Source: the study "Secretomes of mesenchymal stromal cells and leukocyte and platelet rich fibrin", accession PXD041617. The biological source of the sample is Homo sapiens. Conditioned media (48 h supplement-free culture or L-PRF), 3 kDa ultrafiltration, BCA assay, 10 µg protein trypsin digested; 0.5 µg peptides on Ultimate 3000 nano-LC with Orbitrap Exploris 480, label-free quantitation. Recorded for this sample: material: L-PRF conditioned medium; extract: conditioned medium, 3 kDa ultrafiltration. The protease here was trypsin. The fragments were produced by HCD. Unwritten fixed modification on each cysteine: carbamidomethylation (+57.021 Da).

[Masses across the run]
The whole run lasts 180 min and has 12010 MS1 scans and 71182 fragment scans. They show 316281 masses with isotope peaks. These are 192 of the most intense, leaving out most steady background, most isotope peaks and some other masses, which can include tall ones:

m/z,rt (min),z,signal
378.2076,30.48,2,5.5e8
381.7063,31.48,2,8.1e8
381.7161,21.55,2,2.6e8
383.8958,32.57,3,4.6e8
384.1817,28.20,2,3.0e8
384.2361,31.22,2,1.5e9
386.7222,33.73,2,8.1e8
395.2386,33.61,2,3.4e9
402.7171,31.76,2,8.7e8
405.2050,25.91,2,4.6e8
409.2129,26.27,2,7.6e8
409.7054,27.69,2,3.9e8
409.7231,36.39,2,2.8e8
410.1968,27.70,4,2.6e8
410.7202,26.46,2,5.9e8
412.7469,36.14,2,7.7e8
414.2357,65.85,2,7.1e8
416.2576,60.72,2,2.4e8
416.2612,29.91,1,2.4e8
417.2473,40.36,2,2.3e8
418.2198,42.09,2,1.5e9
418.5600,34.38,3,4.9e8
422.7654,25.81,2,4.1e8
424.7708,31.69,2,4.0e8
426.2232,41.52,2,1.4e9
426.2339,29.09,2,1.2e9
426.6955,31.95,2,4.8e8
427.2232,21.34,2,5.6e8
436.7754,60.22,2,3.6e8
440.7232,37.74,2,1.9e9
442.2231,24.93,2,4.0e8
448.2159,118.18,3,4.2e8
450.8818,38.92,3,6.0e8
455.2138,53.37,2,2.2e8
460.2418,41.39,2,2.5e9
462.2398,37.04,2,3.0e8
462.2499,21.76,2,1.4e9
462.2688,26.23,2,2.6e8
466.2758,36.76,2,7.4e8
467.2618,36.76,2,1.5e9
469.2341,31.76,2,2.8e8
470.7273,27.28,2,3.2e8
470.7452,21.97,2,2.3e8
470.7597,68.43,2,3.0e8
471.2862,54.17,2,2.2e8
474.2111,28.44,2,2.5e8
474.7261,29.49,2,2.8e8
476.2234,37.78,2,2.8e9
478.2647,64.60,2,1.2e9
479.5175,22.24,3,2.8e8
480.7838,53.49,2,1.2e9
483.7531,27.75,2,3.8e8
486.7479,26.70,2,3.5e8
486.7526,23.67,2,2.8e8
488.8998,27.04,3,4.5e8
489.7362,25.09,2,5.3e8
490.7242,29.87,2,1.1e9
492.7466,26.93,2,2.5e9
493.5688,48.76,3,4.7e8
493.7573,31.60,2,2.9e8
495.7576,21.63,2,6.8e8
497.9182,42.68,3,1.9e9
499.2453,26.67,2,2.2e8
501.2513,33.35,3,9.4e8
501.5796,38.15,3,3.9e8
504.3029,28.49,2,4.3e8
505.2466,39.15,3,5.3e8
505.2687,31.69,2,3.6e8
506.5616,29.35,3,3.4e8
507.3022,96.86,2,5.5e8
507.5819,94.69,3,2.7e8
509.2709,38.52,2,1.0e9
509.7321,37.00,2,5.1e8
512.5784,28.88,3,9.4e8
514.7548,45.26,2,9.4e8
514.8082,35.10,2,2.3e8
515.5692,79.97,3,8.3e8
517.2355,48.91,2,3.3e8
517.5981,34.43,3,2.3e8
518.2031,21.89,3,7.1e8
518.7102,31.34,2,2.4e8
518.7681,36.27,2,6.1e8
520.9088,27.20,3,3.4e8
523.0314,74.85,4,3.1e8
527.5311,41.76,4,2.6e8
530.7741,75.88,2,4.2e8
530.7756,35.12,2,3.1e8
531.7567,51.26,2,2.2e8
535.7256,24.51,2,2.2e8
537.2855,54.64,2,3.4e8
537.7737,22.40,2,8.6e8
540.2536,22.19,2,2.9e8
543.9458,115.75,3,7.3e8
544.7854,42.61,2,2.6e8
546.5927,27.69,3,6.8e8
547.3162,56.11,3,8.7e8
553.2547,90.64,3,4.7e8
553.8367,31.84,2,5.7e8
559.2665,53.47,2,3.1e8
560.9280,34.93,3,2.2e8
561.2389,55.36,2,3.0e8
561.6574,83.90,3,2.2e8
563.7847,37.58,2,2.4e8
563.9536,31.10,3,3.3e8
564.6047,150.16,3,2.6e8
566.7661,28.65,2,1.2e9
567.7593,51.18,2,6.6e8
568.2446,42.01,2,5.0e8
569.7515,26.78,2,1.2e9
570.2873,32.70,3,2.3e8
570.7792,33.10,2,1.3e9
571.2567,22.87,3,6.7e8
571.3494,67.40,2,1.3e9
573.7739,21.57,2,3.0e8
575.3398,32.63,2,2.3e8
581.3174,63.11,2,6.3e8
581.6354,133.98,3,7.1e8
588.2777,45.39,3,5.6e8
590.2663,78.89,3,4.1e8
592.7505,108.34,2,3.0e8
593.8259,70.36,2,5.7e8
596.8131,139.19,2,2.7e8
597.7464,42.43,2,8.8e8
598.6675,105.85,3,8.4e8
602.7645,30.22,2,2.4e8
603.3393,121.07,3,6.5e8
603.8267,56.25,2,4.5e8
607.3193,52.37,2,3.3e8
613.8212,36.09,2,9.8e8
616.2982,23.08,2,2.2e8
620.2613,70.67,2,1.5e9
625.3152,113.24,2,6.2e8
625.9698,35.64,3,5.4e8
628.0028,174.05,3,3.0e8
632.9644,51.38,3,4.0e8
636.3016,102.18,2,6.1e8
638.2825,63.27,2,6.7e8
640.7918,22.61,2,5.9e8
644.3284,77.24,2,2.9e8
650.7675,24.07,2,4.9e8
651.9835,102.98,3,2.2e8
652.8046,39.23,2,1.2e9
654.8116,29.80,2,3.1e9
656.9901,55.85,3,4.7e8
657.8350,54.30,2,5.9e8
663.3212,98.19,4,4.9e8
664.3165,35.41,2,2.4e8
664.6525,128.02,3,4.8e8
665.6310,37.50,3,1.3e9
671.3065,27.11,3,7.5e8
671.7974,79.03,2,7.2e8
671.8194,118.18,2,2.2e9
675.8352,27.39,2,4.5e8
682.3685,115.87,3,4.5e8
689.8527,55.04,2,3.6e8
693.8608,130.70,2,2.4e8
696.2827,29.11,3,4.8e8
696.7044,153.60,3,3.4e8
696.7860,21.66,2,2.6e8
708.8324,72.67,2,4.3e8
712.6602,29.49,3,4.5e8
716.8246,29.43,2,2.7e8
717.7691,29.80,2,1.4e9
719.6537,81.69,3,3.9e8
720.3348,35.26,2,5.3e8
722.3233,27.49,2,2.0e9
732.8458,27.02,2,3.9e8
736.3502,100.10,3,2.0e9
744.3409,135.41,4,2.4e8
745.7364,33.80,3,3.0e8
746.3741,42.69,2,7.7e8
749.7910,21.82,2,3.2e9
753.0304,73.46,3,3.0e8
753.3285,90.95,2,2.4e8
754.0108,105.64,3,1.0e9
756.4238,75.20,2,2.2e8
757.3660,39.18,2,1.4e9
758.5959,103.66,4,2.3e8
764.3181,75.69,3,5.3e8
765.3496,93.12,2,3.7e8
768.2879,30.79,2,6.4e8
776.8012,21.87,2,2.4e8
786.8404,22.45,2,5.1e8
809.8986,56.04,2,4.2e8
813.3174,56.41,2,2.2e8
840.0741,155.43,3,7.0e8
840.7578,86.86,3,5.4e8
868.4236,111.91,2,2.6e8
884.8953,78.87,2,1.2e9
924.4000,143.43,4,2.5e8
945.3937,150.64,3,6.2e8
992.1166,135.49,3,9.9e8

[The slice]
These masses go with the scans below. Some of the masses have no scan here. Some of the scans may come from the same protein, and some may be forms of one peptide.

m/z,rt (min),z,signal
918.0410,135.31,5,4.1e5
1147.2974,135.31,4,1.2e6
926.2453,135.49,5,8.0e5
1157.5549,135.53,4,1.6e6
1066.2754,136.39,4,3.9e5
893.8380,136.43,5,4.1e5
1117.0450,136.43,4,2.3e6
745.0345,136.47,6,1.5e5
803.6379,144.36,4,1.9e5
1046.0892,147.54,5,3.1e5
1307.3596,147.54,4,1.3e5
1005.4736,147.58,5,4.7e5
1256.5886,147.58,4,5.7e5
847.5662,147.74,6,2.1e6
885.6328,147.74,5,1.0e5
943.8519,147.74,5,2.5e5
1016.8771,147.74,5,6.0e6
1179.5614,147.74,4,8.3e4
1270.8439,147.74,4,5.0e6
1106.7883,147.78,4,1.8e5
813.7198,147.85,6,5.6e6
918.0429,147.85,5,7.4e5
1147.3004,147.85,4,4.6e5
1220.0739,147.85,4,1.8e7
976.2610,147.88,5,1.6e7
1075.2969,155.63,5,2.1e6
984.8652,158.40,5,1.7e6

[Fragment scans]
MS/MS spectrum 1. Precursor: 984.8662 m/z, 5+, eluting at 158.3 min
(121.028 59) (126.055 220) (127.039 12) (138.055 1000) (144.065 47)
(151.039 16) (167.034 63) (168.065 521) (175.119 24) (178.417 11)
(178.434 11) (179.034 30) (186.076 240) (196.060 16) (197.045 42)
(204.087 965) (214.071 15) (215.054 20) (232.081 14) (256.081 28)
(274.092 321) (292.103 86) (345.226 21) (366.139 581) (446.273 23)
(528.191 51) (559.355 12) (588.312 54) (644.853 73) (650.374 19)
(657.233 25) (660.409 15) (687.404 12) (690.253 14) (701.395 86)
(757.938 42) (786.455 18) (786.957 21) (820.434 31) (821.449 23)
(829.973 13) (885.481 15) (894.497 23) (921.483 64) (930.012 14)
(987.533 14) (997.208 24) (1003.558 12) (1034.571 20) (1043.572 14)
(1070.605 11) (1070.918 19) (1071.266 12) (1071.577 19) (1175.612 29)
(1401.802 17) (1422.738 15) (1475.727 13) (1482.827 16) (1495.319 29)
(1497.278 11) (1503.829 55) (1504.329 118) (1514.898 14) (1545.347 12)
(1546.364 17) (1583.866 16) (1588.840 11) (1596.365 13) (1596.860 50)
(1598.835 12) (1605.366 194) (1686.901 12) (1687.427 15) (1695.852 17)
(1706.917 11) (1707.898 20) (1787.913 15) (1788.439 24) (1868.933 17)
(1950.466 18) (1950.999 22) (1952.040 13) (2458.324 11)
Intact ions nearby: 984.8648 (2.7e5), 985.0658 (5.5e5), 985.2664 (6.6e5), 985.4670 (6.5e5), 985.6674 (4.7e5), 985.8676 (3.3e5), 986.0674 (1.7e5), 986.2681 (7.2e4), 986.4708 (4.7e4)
Match: no reliable match

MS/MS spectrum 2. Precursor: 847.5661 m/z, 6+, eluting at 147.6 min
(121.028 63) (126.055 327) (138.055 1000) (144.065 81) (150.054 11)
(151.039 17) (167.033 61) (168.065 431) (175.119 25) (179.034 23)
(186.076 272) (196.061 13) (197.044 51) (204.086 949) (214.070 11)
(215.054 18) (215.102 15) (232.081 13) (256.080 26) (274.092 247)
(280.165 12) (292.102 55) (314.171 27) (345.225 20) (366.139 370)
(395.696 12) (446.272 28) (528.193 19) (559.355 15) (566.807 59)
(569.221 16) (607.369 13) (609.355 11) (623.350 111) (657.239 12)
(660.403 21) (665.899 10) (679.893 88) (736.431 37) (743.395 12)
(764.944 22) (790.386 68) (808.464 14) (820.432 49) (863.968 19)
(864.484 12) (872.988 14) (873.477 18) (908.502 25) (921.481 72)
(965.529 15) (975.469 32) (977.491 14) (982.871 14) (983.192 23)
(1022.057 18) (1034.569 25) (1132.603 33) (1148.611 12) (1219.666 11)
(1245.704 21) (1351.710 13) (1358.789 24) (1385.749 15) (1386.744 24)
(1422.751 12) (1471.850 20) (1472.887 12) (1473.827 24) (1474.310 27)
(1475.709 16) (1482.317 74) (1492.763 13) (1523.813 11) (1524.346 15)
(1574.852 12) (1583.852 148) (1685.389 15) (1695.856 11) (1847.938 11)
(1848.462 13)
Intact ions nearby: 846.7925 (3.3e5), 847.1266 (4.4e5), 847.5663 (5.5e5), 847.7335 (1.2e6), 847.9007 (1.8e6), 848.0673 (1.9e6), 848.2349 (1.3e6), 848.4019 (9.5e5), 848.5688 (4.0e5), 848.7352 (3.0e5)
Match: LSLHRPALEDLLLGSEAN[Glycan:HexNAc5Hex5NeuAc1]LTCTLTGLR
Reliability: strong
From: Immunoglobulin heavy constant alpha 1 (IGHA1, P01876) (or a close relative)
Ions assigned:
* 138.055 = ox HexNAc fragment
* 204.086 = ox HexNAc
* 168.065 = ox HexNAc-2H2O
* 366.139 = ox HexHexNAc
* 186.076 = ox HexNAc-H2O
* 274.092 = ox NeuAc-H2O
* 1583.852 = Y1++
* 623.350 = b(11)++
* 679.893 = b(12)++
* 144.065 = ox HexNAc fragment
* 1482.317 = Y0++
* 921.481 = y(8)+
* 566.807 = b(10)++
* 292.102 = ox NeuAc
* 820.432 = y(7)+
* 736.431 = b(13)++
* 1132.603 = b(10)+
* 446.272 = y(4)+
* 314.171 = int ALE
* 1034.569 = y(9)+
* 175.119 = y(1)+
* 908.502 = b(17)++
* 1386.744 = b(26)-NH3++
* 1358.789 = b(12)+
* 764.944 = b(14)++
* 1245.704 = b(11)+
* 660.403 = y(6)+
* 345.225 = y(3)+
* 1471.850 = b(13)+
* 863.968 = b(16)-H2O++
* 528.193 = ox Hex2HexNAc
* 1022.057 = b(19)++
* 1475.709 = y(14)-NH3+
* 1685.389 = Y2++
* 965.529 = b(18)++
* 559.355 = y(5)+
* 872.988 = b(16)++
* 808.464 = b(15)++
* 607.369 = b(5)+
* 1492.763 = y(14)+
* 864.484 = b(16)-NH3++
* 1148.611 = y(10)+
* 657.239 = ox HexHexNAcNeuAc
* 1219.666 = y(11)+

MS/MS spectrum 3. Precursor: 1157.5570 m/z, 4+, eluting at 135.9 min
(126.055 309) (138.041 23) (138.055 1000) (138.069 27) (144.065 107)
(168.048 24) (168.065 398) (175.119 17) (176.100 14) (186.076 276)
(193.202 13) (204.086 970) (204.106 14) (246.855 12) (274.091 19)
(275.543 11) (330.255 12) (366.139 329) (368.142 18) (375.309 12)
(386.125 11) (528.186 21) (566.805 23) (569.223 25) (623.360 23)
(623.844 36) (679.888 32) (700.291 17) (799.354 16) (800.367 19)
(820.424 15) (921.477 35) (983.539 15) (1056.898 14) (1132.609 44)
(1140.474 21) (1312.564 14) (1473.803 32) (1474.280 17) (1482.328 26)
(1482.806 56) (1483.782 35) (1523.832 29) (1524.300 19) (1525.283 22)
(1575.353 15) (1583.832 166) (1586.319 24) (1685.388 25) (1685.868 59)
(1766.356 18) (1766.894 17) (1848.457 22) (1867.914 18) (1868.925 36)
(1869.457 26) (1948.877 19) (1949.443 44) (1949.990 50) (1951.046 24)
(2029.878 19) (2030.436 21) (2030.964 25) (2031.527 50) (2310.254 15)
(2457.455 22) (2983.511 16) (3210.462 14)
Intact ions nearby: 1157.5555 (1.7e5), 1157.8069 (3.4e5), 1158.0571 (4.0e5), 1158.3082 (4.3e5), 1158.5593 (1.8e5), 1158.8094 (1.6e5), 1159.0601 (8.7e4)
Match: LSLHRPALEDLLLGSEAN[Glycan:HexNAc5Hex4]LTCTLTGLR
Reliability: strong
From: Immunoglobulin heavy constant alpha 1 (IGHA1, P01876) (or a close relative)
Ions assigned:
* 138.055 = ox HexNAc fragment
* 204.086 = ox HexNAc
* 168.065 = ox HexNAc-2H2O
* 366.139 = ox HexHexNAc
* 186.076 = ox HexNAc-H2O
* 1583.832 = Y1++
* 144.065 = ox HexNAc fragment
* 1132.609 = b(10)+
* 921.477 = y(8)+
* 679.888 = b(12)++
* 1685.388 = Y2++
* 566.805 = b(10)++
* 623.360 = b(11)++
* 528.186 = ox Hex2HexNAc
* 175.119 = y(1)+
* 820.424 = y(7)+

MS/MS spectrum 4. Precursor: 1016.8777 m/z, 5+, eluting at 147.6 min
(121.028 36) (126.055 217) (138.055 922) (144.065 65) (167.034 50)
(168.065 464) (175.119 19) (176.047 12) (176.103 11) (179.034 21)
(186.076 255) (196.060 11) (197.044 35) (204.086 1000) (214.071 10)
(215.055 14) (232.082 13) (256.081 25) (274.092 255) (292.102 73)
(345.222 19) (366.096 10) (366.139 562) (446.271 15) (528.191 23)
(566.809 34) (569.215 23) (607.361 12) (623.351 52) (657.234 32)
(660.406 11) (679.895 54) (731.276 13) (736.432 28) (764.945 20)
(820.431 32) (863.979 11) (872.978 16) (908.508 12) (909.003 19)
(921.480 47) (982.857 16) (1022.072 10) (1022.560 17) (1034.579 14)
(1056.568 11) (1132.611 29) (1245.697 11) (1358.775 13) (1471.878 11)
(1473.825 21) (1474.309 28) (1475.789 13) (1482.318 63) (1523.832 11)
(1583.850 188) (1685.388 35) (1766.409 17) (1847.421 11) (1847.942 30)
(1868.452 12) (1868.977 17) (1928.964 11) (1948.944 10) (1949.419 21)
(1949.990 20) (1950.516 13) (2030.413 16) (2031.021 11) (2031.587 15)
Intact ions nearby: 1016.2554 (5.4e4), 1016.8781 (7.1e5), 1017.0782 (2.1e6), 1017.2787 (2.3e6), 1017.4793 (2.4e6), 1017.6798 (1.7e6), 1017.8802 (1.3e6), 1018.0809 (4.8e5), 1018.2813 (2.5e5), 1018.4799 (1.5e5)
Match: LSLHRPALEDLLLGSEAN[Glycan:HexNAc5Hex5NeuAc1]LTCTLTGLR
Reliability: strong
From: Immunoglobulin heavy constant alpha 1 (IGHA1, P01876) (or a close relative)
Ions assigned:
* 204.086 = ox HexNAc
* 138.055 = ox HexNAc fragment
* 366.139 = ox HexHexNAc
* 168.065 = ox HexNAc-2H2O
* 186.076 = ox HexNAc-H2O
* 274.092 = ox NeuAc-H2O
* 1583.850 = Y1++
* 292.102 = ox NeuAc
* 144.065 = ox HexNAc fragment
* 1482.318 = Y0++
* 679.895 = b(12)++
* 623.351 = b(11)++
* 921.480 = y(8)+
* 1685.388 = Y2++
* 566.809 = b(10)++
* 657.234 = ox HexHexNAcNeuAc
* 820.431 = y(7)+
* 1132.611 = b(10)+
* 736.432 = b(13)++
* 528.191 = ox Hex2HexNAc
* 764.945 = b(14)++
* 175.119 = y(1)+
* 909.003 = b(17)++ isotope
* 345.222 = y(3)+
* 1766.409 = Y3++
* 872.978 = b(16)++
* 446.271 = y(4)+
* 1034.579 = y(9)+
* 1358.775 = b(12)+
* 607.361 = b(5)+
* 908.508 = b(17)++
* 1847.421 = Y4++
* 660.406 = y(6)+
* 1471.878 = b(13)+
* 863.979 = b(16)-H2O++
* 1245.697 = b(11)+
* 1022.072 = b(19)++

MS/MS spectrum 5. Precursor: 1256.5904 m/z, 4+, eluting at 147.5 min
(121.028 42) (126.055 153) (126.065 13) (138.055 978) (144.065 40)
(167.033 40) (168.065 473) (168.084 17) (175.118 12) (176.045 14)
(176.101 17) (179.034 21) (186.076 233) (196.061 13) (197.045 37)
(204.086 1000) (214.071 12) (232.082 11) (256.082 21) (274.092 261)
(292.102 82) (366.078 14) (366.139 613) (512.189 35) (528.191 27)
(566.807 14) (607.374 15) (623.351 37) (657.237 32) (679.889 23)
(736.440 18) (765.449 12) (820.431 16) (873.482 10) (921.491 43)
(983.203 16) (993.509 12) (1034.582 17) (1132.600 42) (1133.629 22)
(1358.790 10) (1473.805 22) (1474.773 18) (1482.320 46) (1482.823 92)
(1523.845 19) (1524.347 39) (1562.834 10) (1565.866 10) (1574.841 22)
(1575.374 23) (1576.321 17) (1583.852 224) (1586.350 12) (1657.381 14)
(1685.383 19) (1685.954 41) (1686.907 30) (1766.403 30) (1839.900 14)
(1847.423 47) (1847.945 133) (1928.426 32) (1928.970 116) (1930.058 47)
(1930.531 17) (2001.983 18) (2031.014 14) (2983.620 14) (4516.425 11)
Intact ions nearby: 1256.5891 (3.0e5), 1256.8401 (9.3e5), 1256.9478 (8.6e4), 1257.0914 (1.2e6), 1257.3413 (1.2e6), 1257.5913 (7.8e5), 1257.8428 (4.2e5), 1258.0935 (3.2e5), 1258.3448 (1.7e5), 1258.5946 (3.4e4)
Match: LSLHRPALEDLLLGSEANLTCTLTGLR with an N-glycan of about 2060 Da, composition not settled
Reliability: strong
From: Immunoglobulin heavy constant alpha 1 (IGHA1, P01876) (or a close relative)
Ions assigned:
* 204.086 = ox HexNAc
* 138.055 = ox HexNAc fragment
* 366.139 = ox HexHexNAc
* 168.065 = ox HexNAc-2H2O
* 274.092 = ox NeuAc-H2O
* 186.076 = ox HexNAc-H2O
* 1583.852 = Y1++
* 1482.823 = Y0++ isotope
* 292.102 = ox NeuAc
* 1847.423 = Y4++
* 1930.058 = b(18)+
* 1482.320 = Y0++
* 921.491 = y(8)+
* 1132.600 = b(10)+
* 144.065 = ox HexNAc fragment
* 623.351 = b(11)++
* 512.189 = ox HexHexNAcFuc
* 1928.426 = Y5++
* 657.237 = ox HexHexNAcNeuAc
* 1766.403 = Y3++
* 528.191 = ox Hex2HexNAc
* 679.889 = b(12)++
* 1685.383 = Y2++
* 736.440 = b(13)++
* 1034.582 = y(9)+
* 820.431 = y(7)+
* 607.374 = b(5)+
* 566.807 = b(10)++
* 175.118 = y(1)+
* 1358.790 = b(12)+

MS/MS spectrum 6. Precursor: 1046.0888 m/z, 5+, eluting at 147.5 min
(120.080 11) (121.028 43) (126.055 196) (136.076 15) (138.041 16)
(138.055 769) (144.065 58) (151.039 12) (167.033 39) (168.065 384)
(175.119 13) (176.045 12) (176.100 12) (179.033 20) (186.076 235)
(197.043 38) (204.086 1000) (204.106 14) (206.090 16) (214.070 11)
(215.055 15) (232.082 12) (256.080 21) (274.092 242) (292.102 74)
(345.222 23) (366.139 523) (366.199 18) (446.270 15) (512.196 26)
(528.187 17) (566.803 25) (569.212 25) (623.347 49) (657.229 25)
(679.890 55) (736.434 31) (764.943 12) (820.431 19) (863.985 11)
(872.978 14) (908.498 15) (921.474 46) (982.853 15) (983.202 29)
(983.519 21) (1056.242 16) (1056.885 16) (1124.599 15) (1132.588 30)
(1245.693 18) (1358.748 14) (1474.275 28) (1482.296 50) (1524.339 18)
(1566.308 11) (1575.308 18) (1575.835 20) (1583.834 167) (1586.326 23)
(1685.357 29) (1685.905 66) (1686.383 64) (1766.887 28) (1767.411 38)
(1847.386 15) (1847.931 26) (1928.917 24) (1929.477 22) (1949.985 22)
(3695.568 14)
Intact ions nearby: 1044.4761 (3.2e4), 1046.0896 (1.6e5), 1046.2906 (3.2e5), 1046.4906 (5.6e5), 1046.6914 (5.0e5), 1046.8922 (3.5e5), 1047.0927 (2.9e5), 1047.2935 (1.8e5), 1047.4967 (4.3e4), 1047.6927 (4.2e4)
Match: LSLHRPALEDLLLGSEAN[Glycan:HexNAc5Hex5Fuc1NeuAc1]LTCTLTGLR
Reliability: strong
From: Immunoglobulin heavy constant alpha 1 (IGHA1, P01876) (or a close relative)
Ions assigned:
* 204.086 = ox HexNAc
* 138.055 = ox HexNAc fragment
* 366.139 = ox HexHexNAc
* 168.065 = ox HexNAc-2H2O
* 274.092 = ox NeuAc-H2O
* 186.076 = ox HexNAc-H2O
* 1583.834 = Y1++
* 292.102 = ox NeuAc
* 144.065 = ox HexNAc fragment
* 679.890 = b(12)++
* 1482.296 = Y0++
* 623.347 = b(11)++
* 921.474 = y(8)+
* 736.434 = b(13)++
* 1685.357 = Y2++
* 512.196 = ox HexHexNAcFuc
* 566.803 = b(10)++
* 657.229 = ox HexHexNAcNeuAc
* 345.222 = y(3)+
* 820.431 = y(7)+
* 1245.693 = b(11)+
* 528.187 = ox Hex2HexNAc
* 908.498 = b(17)++
* 446.270 = y(4)+
* 872.978 = b(16)++
* 175.119 = y(1)+
* 764.943 = b(14)++
* 863.985 = b(16)-H2O++

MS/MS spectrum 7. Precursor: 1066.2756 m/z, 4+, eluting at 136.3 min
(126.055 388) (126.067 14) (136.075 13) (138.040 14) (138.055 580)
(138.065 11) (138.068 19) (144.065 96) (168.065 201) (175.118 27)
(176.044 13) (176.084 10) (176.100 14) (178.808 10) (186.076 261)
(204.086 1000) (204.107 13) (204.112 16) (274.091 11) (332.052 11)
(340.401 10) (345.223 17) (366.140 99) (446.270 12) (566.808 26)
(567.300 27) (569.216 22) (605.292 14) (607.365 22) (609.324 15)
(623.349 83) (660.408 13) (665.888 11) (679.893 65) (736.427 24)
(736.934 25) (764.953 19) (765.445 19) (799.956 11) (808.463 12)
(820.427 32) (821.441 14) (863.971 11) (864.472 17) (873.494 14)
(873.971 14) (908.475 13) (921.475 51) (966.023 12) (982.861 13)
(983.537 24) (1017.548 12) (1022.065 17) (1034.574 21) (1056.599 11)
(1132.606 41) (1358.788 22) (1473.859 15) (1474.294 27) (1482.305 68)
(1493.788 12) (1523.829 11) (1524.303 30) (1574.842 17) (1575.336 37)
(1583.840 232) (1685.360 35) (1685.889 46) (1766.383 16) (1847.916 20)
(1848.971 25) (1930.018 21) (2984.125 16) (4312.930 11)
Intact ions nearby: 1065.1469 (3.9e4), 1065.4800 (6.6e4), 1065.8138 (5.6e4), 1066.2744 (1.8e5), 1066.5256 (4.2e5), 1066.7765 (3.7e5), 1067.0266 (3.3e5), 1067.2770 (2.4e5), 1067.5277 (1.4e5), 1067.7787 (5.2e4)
Match: LSLHRPALEDLLLGSEAN[Glycan:HexNAc4Hex3]LTCTLTGLR
Reliability: strong
From: Immunoglobulin heavy constant alpha 1 (IGHA1, P01876) (or a close relative)
Ions assigned:
* 204.086 = ox HexNAc
* 138.055 = ox HexNAc fragment
* 186.076 = ox HexNAc-H2O
* 1583.840 = Y1++
* 168.065 = ox HexNAc-2H2O
* 366.140 = ox HexHexNAc
* 144.065 = ox HexNAc fragment
* 623.349 = b(11)++
* 1482.305 = Y0++
* 679.893 = b(12)++
* 921.475 = y(8)+
* 1132.606 = b(10)+
* 1685.360 = Y2++
* 820.427 = y(7)+
* 175.118 = y(1)+
* 566.808 = b(10)++
* 736.934 = b(13)++ isotope
* 736.427 = b(13)++
* 1358.788 = b(12)+
* 607.365 = b(5)+
* 1930.018 = b(18)+
* 1034.574 = y(9)+
* 764.953 = b(14)++
* 1022.065 = b(19)++
* 345.223 = y(3)+
* 864.472 = b(16)-NH3++
* 1766.383 = Y3++
* 660.408 = y(6)+
* 1017.548 = y(9)-NH3+
* 808.463 = b(15)++
* 446.270 = y(4)+
* 863.971 = b(16)-H2O++
* 799.956 = b(15)-NH3++

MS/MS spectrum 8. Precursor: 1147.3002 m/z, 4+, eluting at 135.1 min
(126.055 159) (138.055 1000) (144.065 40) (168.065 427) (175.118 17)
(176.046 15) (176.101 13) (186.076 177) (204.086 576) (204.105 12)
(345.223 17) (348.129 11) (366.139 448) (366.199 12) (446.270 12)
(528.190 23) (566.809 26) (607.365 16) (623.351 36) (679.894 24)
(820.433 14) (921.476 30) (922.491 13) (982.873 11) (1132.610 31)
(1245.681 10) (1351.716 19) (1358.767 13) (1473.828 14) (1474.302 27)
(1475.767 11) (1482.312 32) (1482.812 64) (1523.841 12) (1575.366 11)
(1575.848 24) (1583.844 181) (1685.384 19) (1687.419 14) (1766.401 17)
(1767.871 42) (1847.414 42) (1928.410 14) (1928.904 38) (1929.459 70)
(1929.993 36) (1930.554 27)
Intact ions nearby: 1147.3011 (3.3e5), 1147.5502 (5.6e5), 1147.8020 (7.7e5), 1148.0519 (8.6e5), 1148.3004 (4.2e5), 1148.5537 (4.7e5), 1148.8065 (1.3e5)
Match: LSLHRPALEDLLLGSEAN[Glycan:HexNAc4Hex5]LTCTLTGLR
Reliability: strong
From: Immunoglobulin heavy constant alpha 1 (IGHA1, P01876) (or a close relative)
Ions assigned:
* 138.055 = ox HexNAc fragment
* 204.086 = ox HexNAc
* 366.139 = ox HexHexNAc
* 168.065 = ox HexNAc-2H2O
* 1583.844 = Y1++
* 186.076 = ox HexNAc-H2O
* 1482.812 = Y0++ isotope
* 1847.414 = Y4++
* 144.065 = ox HexNAc fragment
* 623.351 = b(11)++
* 1929.993 = y(18)-NH3+
* 1482.312 = Y0++
* 1132.610 = b(10)+
* 921.476 = y(8)+
* 566.809 = b(10)++
* 679.894 = b(12)++
* 528.190 = ox Hex2HexNAc
* 1685.384 = Y2++
* 345.223 = y(3)+
* 1766.401 = Y3++
* 175.118 = y(1)+
* 607.365 = b(5)+
* 820.433 = y(7)+
* 1358.767 = b(12)+
* 446.270 = y(4)+
* 1245.681 = b(11)+

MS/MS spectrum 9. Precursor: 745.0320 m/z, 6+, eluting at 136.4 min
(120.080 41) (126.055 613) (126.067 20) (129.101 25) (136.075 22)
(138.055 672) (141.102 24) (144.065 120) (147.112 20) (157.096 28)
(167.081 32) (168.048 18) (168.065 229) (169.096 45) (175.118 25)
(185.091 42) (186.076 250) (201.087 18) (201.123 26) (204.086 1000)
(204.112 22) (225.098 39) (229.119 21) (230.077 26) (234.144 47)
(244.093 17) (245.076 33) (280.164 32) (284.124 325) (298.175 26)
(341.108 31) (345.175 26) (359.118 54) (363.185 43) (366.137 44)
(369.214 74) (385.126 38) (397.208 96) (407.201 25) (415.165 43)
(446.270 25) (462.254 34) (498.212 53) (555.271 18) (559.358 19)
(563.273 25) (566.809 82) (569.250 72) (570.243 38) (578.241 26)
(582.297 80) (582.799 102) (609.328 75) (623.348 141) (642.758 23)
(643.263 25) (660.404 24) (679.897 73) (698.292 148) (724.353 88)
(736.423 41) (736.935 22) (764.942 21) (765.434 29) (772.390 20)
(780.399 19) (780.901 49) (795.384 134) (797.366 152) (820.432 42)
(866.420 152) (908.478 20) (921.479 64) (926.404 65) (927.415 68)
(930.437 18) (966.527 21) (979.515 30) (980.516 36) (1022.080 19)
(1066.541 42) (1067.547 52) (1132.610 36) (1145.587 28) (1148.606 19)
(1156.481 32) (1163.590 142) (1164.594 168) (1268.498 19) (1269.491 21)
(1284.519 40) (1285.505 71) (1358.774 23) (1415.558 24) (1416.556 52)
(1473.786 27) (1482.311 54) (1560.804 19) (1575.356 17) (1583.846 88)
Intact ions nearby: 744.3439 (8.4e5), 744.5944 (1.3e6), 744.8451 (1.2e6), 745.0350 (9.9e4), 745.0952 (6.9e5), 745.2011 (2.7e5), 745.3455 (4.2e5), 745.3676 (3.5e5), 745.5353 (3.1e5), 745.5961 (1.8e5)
Match: LSLHRPALEDLLLGSEAN[Glycan:HexNAc5Hex3]LTCTLTGLR
Reliability: strong
From: Immunoglobulin heavy constant alpha 1 (IGHA1, P01876) (or a close relative)
Ions assigned:
* 204.086 = ox HexNAc
* 138.055 = ox HexNAc fragment
* 186.076 = ox HexNAc-H2O
* 168.065 = ox HexNAc-2H2O
* 623.348 = b(11)++
* 144.065 = ox HexNAc fragment
* 1583.846 = Y1++
* 566.809 = b(10)++
* 679.897 = b(12)++
* 921.479 = y(8)+
* 1482.311 = Y0++
* 169.096 = int PA
* 366.137 = ox HexHexNAc
* 820.432 = y(7)+
* 736.423 = b(13)++
* 1132.610 = b(10)+
* 462.254 = int HRPA
* 245.076 = int ED
* 201.123 = b(2)+
* 446.270 = y(4)+
* 175.118 = y(1)+
* 141.102 = int PA-CO
* 660.404 = y(6)+
* 1358.774 = b(12)+
* 764.942 = b(14)++
* 229.119 = int DL
* 559.358 = y(5)+
* 1148.606 = y(10)+
* 201.087 = int EA

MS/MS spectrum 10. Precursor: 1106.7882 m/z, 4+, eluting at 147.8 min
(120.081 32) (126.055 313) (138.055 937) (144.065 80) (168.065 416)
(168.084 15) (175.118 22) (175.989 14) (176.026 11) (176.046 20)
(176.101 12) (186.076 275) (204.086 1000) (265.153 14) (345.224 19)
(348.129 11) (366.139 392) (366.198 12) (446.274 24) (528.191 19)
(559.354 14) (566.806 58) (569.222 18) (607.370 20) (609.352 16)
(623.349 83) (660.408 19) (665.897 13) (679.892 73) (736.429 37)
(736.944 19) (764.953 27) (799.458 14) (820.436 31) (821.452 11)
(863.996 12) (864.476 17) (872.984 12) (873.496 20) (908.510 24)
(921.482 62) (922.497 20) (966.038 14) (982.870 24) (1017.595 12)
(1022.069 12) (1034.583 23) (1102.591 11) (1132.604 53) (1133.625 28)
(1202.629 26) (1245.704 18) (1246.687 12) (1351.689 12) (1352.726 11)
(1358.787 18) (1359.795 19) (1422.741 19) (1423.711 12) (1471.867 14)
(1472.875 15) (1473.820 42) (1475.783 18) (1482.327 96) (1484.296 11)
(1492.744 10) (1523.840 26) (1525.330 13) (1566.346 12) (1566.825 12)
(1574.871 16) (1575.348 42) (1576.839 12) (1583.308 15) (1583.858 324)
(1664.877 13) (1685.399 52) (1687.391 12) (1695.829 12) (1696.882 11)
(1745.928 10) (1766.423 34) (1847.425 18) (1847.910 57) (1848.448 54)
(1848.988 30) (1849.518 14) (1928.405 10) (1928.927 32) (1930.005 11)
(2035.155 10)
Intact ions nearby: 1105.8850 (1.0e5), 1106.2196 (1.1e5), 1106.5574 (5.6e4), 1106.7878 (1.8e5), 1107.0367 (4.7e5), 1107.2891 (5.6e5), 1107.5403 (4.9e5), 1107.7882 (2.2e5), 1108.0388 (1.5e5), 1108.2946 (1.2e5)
Match: LSLHRPALEDLLLGSEAN[Glycan:HexNAc4Hex4]LTCTLTGLR
Reliability: strong
From: Immunoglobulin heavy constant alpha 1 (IGHA1, P01876) (or a close relative)
Ions assigned:
* 204.086 = ox HexNAc
* 138.055 = ox HexNAc fragment
* 168.065 = ox HexNAc-2H2O
* 366.139 = ox HexHexNAc
* 1583.858 = Y1++
* 186.076 = ox HexNAc-H2O
* 1482.327 = Y0++
* 623.349 = b(11)++
* 144.065 = ox HexNAc fragment
* 679.892 = b(12)++
* 921.482 = y(8)+
* 566.806 = b(10)++
* 1132.604 = b(10)+
* 1685.399 = Y2++
* 736.429 = b(13)++
* 1766.423 = Y3++
* 820.436 = y(7)+
* 764.953 = b(14)++
* 1202.629 = y(11)-NH3+
* 908.510 = b(17)++
* 446.274 = y(4)+
* 1034.583 = y(9)+
* 175.118 = y(1)+
* 607.370 = b(5)+
* 528.191 = ox Hex2HexNAc
* 345.224 = y(3)+
* 1359.795 = b(12)+ isotope
* 660.408 = y(6)+
* 1358.787 = b(12)+
* 1847.425 = Y4++
* 1245.704 = b(11)+
* 864.476 = b(16)-NH3++
* 1472.875 = b(13)+ isotope
* 799.458 = b(15)-H2O++
* 1471.867 = b(13)+
* 559.354 = y(5)+
* 1022.069 = b(19)++
* 1017.595 = b(9)+
* 872.984 = b(16)++
* 1930.005 = b(18)+
* 1492.744 = y(14)+

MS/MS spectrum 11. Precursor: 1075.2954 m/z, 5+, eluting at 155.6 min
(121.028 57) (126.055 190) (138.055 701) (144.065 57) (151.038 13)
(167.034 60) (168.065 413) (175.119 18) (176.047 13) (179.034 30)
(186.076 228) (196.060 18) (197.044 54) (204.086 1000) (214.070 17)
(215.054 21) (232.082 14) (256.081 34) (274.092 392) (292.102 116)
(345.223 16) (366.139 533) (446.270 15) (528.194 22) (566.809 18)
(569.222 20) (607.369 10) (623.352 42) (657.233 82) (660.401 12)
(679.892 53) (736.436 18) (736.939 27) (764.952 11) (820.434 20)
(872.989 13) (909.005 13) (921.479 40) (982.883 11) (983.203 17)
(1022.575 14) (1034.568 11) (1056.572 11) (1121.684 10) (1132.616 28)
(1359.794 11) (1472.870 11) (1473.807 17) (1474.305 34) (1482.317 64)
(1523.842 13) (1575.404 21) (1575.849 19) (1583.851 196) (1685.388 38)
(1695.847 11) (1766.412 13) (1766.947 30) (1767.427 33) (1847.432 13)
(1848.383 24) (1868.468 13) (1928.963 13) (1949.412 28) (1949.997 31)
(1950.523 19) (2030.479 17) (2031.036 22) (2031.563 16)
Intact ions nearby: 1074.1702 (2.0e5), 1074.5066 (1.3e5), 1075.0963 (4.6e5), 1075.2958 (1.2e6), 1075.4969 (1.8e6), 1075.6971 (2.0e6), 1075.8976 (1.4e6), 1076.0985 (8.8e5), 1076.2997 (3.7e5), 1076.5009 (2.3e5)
Match: LSLHRPALEDLLLGSEAN[Glycan:HexNAc5Hex5NeuAc2]LTCTLTGLR isolated at M+1
Reliability: strong
From: Immunoglobulin heavy constant alpha 1 (IGHA1, P01876) (or a close relative)
Ions assigned:
* 204.086 = ox HexNAc
* 138.055 = ox HexNAc fragment
* 366.139 = ox HexHexNAc
* 168.065 = ox HexNAc-2H2O
* 274.092 = ox NeuAc-H2O
* 186.076 = ox HexNAc-H2O
* 1583.851 = Y1++
* 292.102 = ox NeuAc
* 657.233 = ox HexHexNAcNeuAc
* 1482.317 = Y0++
* 144.065 = ox HexNAc fragment
* 679.892 = b(12)++
* 623.352 = b(11)++
* 921.479 = y(8)+
* 1685.388 = Y2++
* 1132.616 = b(10)+
* 736.939 = b(13)++ isotope
* 528.194 = ox Hex2HexNAc
* 820.434 = y(7)+
* 736.436 = b(13)++
* 175.119 = y(1)+
* 566.809 = b(10)++
* 345.223 = y(3)+
* 446.270 = y(4)+
* 1847.432 = Y4++
* 872.989 = b(16)++
* 1766.412 = Y3++
* 660.401 = y(6)+
* 1034.568 = y(9)+
* 764.952 = b(14)++
* 607.369 = b(5)+

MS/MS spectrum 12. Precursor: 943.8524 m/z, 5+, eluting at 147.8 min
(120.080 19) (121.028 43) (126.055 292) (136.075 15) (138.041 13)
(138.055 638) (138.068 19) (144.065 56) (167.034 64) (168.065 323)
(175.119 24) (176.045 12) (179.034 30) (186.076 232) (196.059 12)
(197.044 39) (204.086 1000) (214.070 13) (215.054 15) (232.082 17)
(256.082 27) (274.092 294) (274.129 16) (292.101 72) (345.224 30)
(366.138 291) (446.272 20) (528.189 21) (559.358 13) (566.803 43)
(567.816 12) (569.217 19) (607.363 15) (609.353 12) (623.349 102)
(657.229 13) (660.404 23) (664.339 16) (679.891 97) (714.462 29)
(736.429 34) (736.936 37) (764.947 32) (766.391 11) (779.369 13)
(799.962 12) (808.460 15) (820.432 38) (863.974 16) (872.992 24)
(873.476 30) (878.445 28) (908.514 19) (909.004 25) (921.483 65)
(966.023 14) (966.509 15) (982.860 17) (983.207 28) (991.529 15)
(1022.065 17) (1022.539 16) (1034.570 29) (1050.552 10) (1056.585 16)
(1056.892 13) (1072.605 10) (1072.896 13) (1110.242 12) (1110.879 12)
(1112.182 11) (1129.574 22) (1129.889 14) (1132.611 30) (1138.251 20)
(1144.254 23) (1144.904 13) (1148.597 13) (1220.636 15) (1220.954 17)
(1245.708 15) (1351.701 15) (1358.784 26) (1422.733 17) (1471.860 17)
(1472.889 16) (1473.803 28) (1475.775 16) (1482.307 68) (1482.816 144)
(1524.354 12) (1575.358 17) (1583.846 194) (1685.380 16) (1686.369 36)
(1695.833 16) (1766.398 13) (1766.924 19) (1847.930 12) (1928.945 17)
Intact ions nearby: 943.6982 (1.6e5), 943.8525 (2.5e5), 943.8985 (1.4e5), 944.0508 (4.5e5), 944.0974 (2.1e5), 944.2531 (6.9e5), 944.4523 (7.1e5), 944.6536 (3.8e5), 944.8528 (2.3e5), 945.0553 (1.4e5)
Match: LSLHRPALEDLLLGSEAN[Glycan:HexNAc4Hex4NeuAc1]LTCTLTGLR
Reliability: strong
From: Immunoglobulin heavy constant alpha 1 (IGHA1, P01876) (or a close relative)
Ions assigned:
* 204.086 = ox HexNAc
* 138.055 = ox HexNAc fragment
* 168.065 = ox HexNAc-2H2O
* 274.092 = ox NeuAc-H2O
* 366.138 = ox HexHexNAc
* 186.076 = ox HexNAc-H2O
* 1583.846 = Y1++
* 1482.816 = Y0++ isotope
* 623.349 = b(11)++
* 679.891 = b(12)++
* 292.101 = ox NeuAc
* 1482.307 = Y0++
* 921.483 = y(8)+
* 144.065 = ox HexNAc fragment
* 566.803 = b(10)++
* 820.432 = y(7)+
* 736.936 = b(13)++ isotope
* 736.429 = b(13)++
* 764.947 = b(14)++
* 1132.611 = b(10)+
* 345.224 = y(3)+
* 1034.570 = y(9)+
* 1358.784 = b(12)+
* 872.992 = b(16)++
* 175.119 = y(1)+
* 660.404 = y(6)+
* 528.189 = ox Hex2HexNAc
* 446.272 = y(4)+
* 908.514 = b(17)++
* 1471.860 = b(13)+
* 1022.065 = b(19)++
* 863.974 = b(16)-H2O++
* 1685.380 = Y2++
* 1245.708 = b(11)+
* 808.460 = b(15)++
* 607.363 = b(5)+
* 1766.398 = Y3++
* 657.229 = ox HexHexNAcNeuAc
* 1148.597 = y(10)+
* 559.358 = y(5)+
* 1072.605 = b(20)++

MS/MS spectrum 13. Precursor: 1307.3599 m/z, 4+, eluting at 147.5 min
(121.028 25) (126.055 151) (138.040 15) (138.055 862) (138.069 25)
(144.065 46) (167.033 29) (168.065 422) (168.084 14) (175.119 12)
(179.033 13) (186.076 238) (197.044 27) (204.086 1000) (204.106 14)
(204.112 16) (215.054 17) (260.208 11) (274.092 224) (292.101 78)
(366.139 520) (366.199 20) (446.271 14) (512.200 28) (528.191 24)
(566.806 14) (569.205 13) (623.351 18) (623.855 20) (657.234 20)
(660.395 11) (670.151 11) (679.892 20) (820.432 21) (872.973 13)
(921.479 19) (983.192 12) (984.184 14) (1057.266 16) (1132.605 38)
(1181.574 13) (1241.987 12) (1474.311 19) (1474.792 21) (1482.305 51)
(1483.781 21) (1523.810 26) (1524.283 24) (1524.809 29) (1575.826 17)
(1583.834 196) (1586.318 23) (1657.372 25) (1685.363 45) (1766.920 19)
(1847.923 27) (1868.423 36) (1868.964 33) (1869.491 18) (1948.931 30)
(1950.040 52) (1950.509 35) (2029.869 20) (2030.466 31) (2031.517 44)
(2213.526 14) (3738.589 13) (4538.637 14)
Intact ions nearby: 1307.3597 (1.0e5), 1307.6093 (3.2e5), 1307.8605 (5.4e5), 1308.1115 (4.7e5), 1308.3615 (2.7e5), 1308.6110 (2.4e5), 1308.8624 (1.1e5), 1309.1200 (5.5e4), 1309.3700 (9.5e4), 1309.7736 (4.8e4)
Match: LSLHRPALEDLLLGSEAN[Glycan:HexNAc5Hex5Fuc1NeuAc1]LTCTLTGLR
Reliability: strong
From: Immunoglobulin heavy constant alpha 1 (IGHA1, P01876) (or a close relative)
Ions assigned:
* 204.086 = ox HexNAc
* 138.055 = ox HexNAc fragment
* 366.139 = ox HexHexNAc
* 168.065 = ox HexNAc-2H2O
* 186.076 = ox HexNAc-H2O
* 274.092 = ox NeuAc-H2O
* 1583.834 = Y1++
* 292.101 = ox NeuAc
* 1482.305 = Y0++
* 144.065 = ox HexNAc fragment
* 1685.363 = Y2++
* 1132.605 = b(10)+
* 512.200 = ox HexHexNAcFuc
* 528.191 = ox Hex2HexNAc
* 820.432 = y(7)+
* 623.855 = b(11)++ isotope
* 657.234 = ox HexHexNAcNeuAc
* 679.892 = b(12)++
* 921.479 = y(8)+
* 623.351 = b(11)++
* 566.806 = b(10)++
* 446.271 = y(4)+
* 872.973 = b(16)++
* 175.119 = y(1)+
* 660.395 = y(6)+

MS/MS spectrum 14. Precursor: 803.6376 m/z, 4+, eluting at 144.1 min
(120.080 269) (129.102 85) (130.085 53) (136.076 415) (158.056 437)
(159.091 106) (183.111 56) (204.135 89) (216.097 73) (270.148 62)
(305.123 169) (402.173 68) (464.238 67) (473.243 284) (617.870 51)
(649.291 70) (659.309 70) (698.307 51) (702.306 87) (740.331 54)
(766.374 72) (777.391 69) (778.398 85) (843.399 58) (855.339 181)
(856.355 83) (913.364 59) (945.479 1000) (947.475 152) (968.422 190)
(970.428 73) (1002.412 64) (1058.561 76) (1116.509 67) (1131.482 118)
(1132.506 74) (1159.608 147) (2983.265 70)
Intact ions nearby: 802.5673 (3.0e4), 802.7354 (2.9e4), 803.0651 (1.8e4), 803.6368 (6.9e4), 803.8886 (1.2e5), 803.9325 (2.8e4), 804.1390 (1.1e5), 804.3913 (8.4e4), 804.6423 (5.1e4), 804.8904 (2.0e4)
Match: [Carbamyl]-NFPPSQDASGDLYTTSSQLTLPATQCLAGK
Reliability: weak
From: Immunoglobulin heavy constant alpha 1 (IGHA1, P01876), if the peptide is right
Ions assigned:
* 945.479 = y(9)+
* 158.056 = b(1)+
* 136.076 = imm Y
* 473.243 = y(9)++
* 120.080 = imm F
* 305.123 = b(2)+
* 1159.608 = y(11)+
* 204.135 = y(2)+
* 129.102 = y(1)-H2O+
* 1058.561 = y(10)+
* 216.097 = int SQ
* 659.309 = y(6)-NH3+
* 777.391 = y(7)+
* 402.173 = b(3)+
* 464.238 = y(9)-H2O++
* 130.085 = y(1)-NH3+

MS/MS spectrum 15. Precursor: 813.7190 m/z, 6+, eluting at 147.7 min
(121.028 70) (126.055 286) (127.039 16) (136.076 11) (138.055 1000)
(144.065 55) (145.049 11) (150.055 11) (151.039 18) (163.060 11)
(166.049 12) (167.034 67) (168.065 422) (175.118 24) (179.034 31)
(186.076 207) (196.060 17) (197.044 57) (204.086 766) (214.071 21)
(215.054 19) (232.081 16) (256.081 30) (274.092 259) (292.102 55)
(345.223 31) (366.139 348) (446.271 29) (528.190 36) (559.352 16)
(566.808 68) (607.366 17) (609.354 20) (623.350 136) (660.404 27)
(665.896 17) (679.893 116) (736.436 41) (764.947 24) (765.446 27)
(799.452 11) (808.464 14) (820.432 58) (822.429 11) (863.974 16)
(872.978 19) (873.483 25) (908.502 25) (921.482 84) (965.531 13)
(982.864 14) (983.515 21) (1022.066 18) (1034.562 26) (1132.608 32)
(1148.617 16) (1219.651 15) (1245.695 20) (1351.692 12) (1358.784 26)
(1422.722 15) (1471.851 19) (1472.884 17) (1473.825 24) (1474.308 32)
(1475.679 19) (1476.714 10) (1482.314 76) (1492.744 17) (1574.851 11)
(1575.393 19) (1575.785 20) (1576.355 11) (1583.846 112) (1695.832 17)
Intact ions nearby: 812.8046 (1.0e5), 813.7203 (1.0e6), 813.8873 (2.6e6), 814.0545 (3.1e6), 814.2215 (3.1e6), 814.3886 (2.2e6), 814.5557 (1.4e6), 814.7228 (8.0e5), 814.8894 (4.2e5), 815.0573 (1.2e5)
Match: LSLHRPALEDLLLGSEAN[Glycan:HexNAc4Hex5NeuAc1]LTCTLTGLR
Reliability: strong
From: Immunoglobulin heavy constant alpha 1 (IGHA1, P01876) (or a close relative)
Ions assigned:
* 138.055 = ox HexNAc fragment
* 204.086 = ox HexNAc
* 168.065 = ox HexNAc-2H2O
* 366.139 = ox HexHexNAc
* 274.092 = ox NeuAc-H2O
* 186.076 = ox HexNAc-H2O
* 623.350 = b(11)++
* 679.893 = b(12)++
* 1583.846 = Y1++
* 921.482 = y(8)+
* 1482.314 = Y0++
* 566.808 = b(10)++
* 820.432 = y(7)+
* 144.065 = ox HexNAc fragment
* 292.102 = ox NeuAc
* 736.436 = b(13)++
* 528.190 = ox Hex2HexNAc
* 1132.608 = b(10)+
* 345.223 = y(3)+
* 446.271 = y(4)+
* 765.446 = b(14)++ isotope
* 660.404 = y(6)+
* 1358.784 = b(12)+
* 1034.562 = y(9)+
* 908.502 = b(17)++
* 873.483 = b(16)++ isotope
* 764.947 = b(14)++
* 175.118 = y(1)+
* 1245.695 = b(11)+
* 872.978 = b(16)++
* 1471.851 = b(13)+
* 1022.066 = b(19)++
* 607.366 = b(5)+
* 1492.744 = y(14)+
* 863.974 = b(16)-H2O++
* 1148.617 = y(10)+
* 559.352 = y(5)+
* 1219.651 = y(11)+
* 808.464 = b(15)++
* 965.531 = b(18)++
* 799.452 = b(15)-H2O++

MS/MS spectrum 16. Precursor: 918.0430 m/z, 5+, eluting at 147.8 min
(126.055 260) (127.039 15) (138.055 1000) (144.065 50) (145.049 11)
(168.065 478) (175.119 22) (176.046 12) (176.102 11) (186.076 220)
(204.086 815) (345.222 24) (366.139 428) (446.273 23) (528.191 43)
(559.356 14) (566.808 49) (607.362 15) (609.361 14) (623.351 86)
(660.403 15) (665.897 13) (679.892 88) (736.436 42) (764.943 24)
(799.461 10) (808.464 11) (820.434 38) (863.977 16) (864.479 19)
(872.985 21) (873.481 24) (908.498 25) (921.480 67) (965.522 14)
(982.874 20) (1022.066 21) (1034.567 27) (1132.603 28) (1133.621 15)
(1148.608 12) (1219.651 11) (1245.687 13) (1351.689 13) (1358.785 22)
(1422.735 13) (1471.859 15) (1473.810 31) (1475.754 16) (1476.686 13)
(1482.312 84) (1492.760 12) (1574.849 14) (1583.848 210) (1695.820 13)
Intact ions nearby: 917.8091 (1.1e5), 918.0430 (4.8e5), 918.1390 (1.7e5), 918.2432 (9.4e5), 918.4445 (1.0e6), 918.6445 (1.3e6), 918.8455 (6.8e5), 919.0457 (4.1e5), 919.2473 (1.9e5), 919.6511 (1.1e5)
Match: LSLHRPALEDLLLGSEAN[Glycan:HexNAc4Hex5]LTCTLTGLR
Reliability: strong
From: Immunoglobulin heavy constant alpha 1 (IGHA1, P01876) (or a close relative)
Ions assigned:
* 138.055 = ox HexNAc fragment
* 204.086 = ox HexNAc
* 168.065 = ox HexNAc-2H2O
* 366.139 = ox HexHexNAc
* 186.076 = ox HexNAc-H2O
* 1583.848 = Y1++
* 679.892 = b(12)++
* 623.351 = b(11)++
* 1482.312 = Y0++
* 921.480 = y(8)+
* 144.065 = ox HexNAc fragment
* 566.808 = b(10)++
* 528.191 = ox Hex2HexNAc
* 736.436 = b(13)++
* 820.434 = y(7)+
* 1132.603 = b(10)+
* 1034.567 = y(9)+
* 908.498 = b(17)++
* 764.943 = b(14)++
* 873.481 = b(16)++ isotope
* 345.222 = y(3)+
* 446.273 = y(4)+
* 175.119 = y(1)+
* 1358.785 = b(12)+
* 1022.066 = b(19)++
* 872.985 = b(16)++
* 864.479 = b(16)-NH3++
* 863.977 = b(16)-H2O++
* 1471.859 = b(13)+
* 607.362 = b(5)+
* 660.403 = y(6)+
* 965.522 = b(18)++
* 559.356 = y(5)+
* 1245.687 = b(11)+
* 1148.608 = y(10)+
* 1492.760 = y(14)+
* 808.464 = b(15)++
* 1219.651 = y(11)+
* 799.461 = b(15)-H2O++

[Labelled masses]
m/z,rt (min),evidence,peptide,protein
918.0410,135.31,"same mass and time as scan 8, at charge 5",LSLHRPALEDLLLGSEAN[Glycan:HexNAc4Hex5]LTCTLTGLR,IGHA1 (or a close relative)
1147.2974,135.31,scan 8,LSLHRPALEDLLLGSEAN[Glycan:HexNAc4Hex5]LTCTLTGLR,IGHA1 (or a close relative)
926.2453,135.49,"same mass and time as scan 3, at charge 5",LSLHRPALEDLLLGSEAN[Glycan:HexNAc5Hex4]LTCTLTGLR,IGHA1 (or a close relative)
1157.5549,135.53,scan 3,LSLHRPALEDLLLGSEAN[Glycan:HexNAc5Hex4]LTCTLTGLR,IGHA1 (or a close relative)
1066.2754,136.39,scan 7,LSLHRPALEDLLLGSEAN[Glycan:HexNAc4Hex3]LTCTLTGLR,IGHA1 (or a close relative)
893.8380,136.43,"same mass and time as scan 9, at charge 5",LSLHRPALEDLLLGSEAN[Glycan:HexNAc5Hex3]LTCTLTGLR,IGHA1 (or a close relative)
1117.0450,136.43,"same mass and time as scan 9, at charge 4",LSLHRPALEDLLLGSEAN[Glycan:HexNAc5Hex3]LTCTLTGLR,IGHA1 (or a close relative)
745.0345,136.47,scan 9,LSLHRPALEDLLLGSEAN[Glycan:HexNAc5Hex3]LTCTLTGLR,IGHA1 (or a close relative)
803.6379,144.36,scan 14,[Carbamyl]-NFPPSQDASGDLYTTSSQLTLPATQCLAGK (only a guess),"IGHA1, if the peptide is right"
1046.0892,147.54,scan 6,LSLHRPALEDLLLGSEAN[Glycan:HexNAc5Hex5Fuc1NeuAc1]LTCTLTGLR,IGHA1 (or a close relative)
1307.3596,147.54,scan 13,LSLHRPALEDLLLGSEAN[Glycan:HexNAc5Hex5Fuc1NeuAc1]LTCTLTGLR,IGHA1 (or a close relative)
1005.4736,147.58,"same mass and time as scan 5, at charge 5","LSLHRPALEDLLLGSEANLTCTLTGLR, glycosylated (about 2060 Da of glycan, composition uncertain)",IGHA1 (or a close relative)
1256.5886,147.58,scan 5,LSLHRPALEDLLLGSEANLTCTLTGLR carrying about 2060 Da of N-glycan of unsettled composition,IGHA1 (or a close relative)
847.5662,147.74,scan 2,LSLHRPALEDLLLGSEAN[Glycan:HexNAc5Hex5NeuAc1]LTCTLTGLR,IGHA1 (or a close relative)
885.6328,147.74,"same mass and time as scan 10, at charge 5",LSLHRPALEDLLLGSEAN[Glycan:HexNAc4Hex4]LTCTLTGLR,IGHA1 (or a close relative)
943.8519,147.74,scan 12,LSLHRPALEDLLLGSEAN[Glycan:HexNAc4Hex4NeuAc1]LTCTLTGLR,IGHA1 (or a close relative)
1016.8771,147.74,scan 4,LSLHRPALEDLLLGSEAN[Glycan:HexNAc5Hex5NeuAc1]LTCTLTGLR,IGHA1 (or a close relative)
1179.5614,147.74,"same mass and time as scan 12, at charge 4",LSLHRPALEDLLLGSEAN[Glycan:HexNAc4Hex4NeuAc1]LTCTLTGLR,IGHA1 (or a close relative)
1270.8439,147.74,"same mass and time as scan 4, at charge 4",LSLHRPALEDLLLGSEAN[Glycan:HexNAc5Hex5NeuAc1]LTCTLTGLR,IGHA1 (or a close relative)
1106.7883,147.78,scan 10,LSLHRPALEDLLLGSEAN[Glycan:HexNAc4Hex4]LTCTLTGLR,IGHA1 (or a close relative)
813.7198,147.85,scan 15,LSLHRPALEDLLLGSEAN[Glycan:HexNAc4Hex5NeuAc1]LTCTLTGLR,IGHA1 (or a close relative)
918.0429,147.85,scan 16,LSLHRPALEDLLLGSEAN[Glycan:HexNAc4Hex5]LTCTLTGLR,IGHA1 (or a close relative)
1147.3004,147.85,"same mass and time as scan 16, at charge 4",LSLHRPALEDLLLGSEAN[Glycan:HexNAc4Hex5]LTCTLTGLR,IGHA1 (or a close relative)
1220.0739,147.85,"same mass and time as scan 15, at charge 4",LSLHRPALEDLLLGSEAN[Glycan:HexNAc4Hex5NeuAc1]LTCTLTGLR,IGHA1 (or a close relative)
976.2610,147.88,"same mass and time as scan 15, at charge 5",LSLHRPALEDLLLGSEAN[Glycan:HexNAc4Hex5NeuAc1]LTCTLTGLR,IGHA1 (or a close relative)
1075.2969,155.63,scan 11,LSLHRPALEDLLLGSEAN[Glycan:HexNAc5Hex5NeuAc2]LTCTLTGLR isolated at M+1,IGHA1 (or a close relative)
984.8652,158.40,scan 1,unassigned,-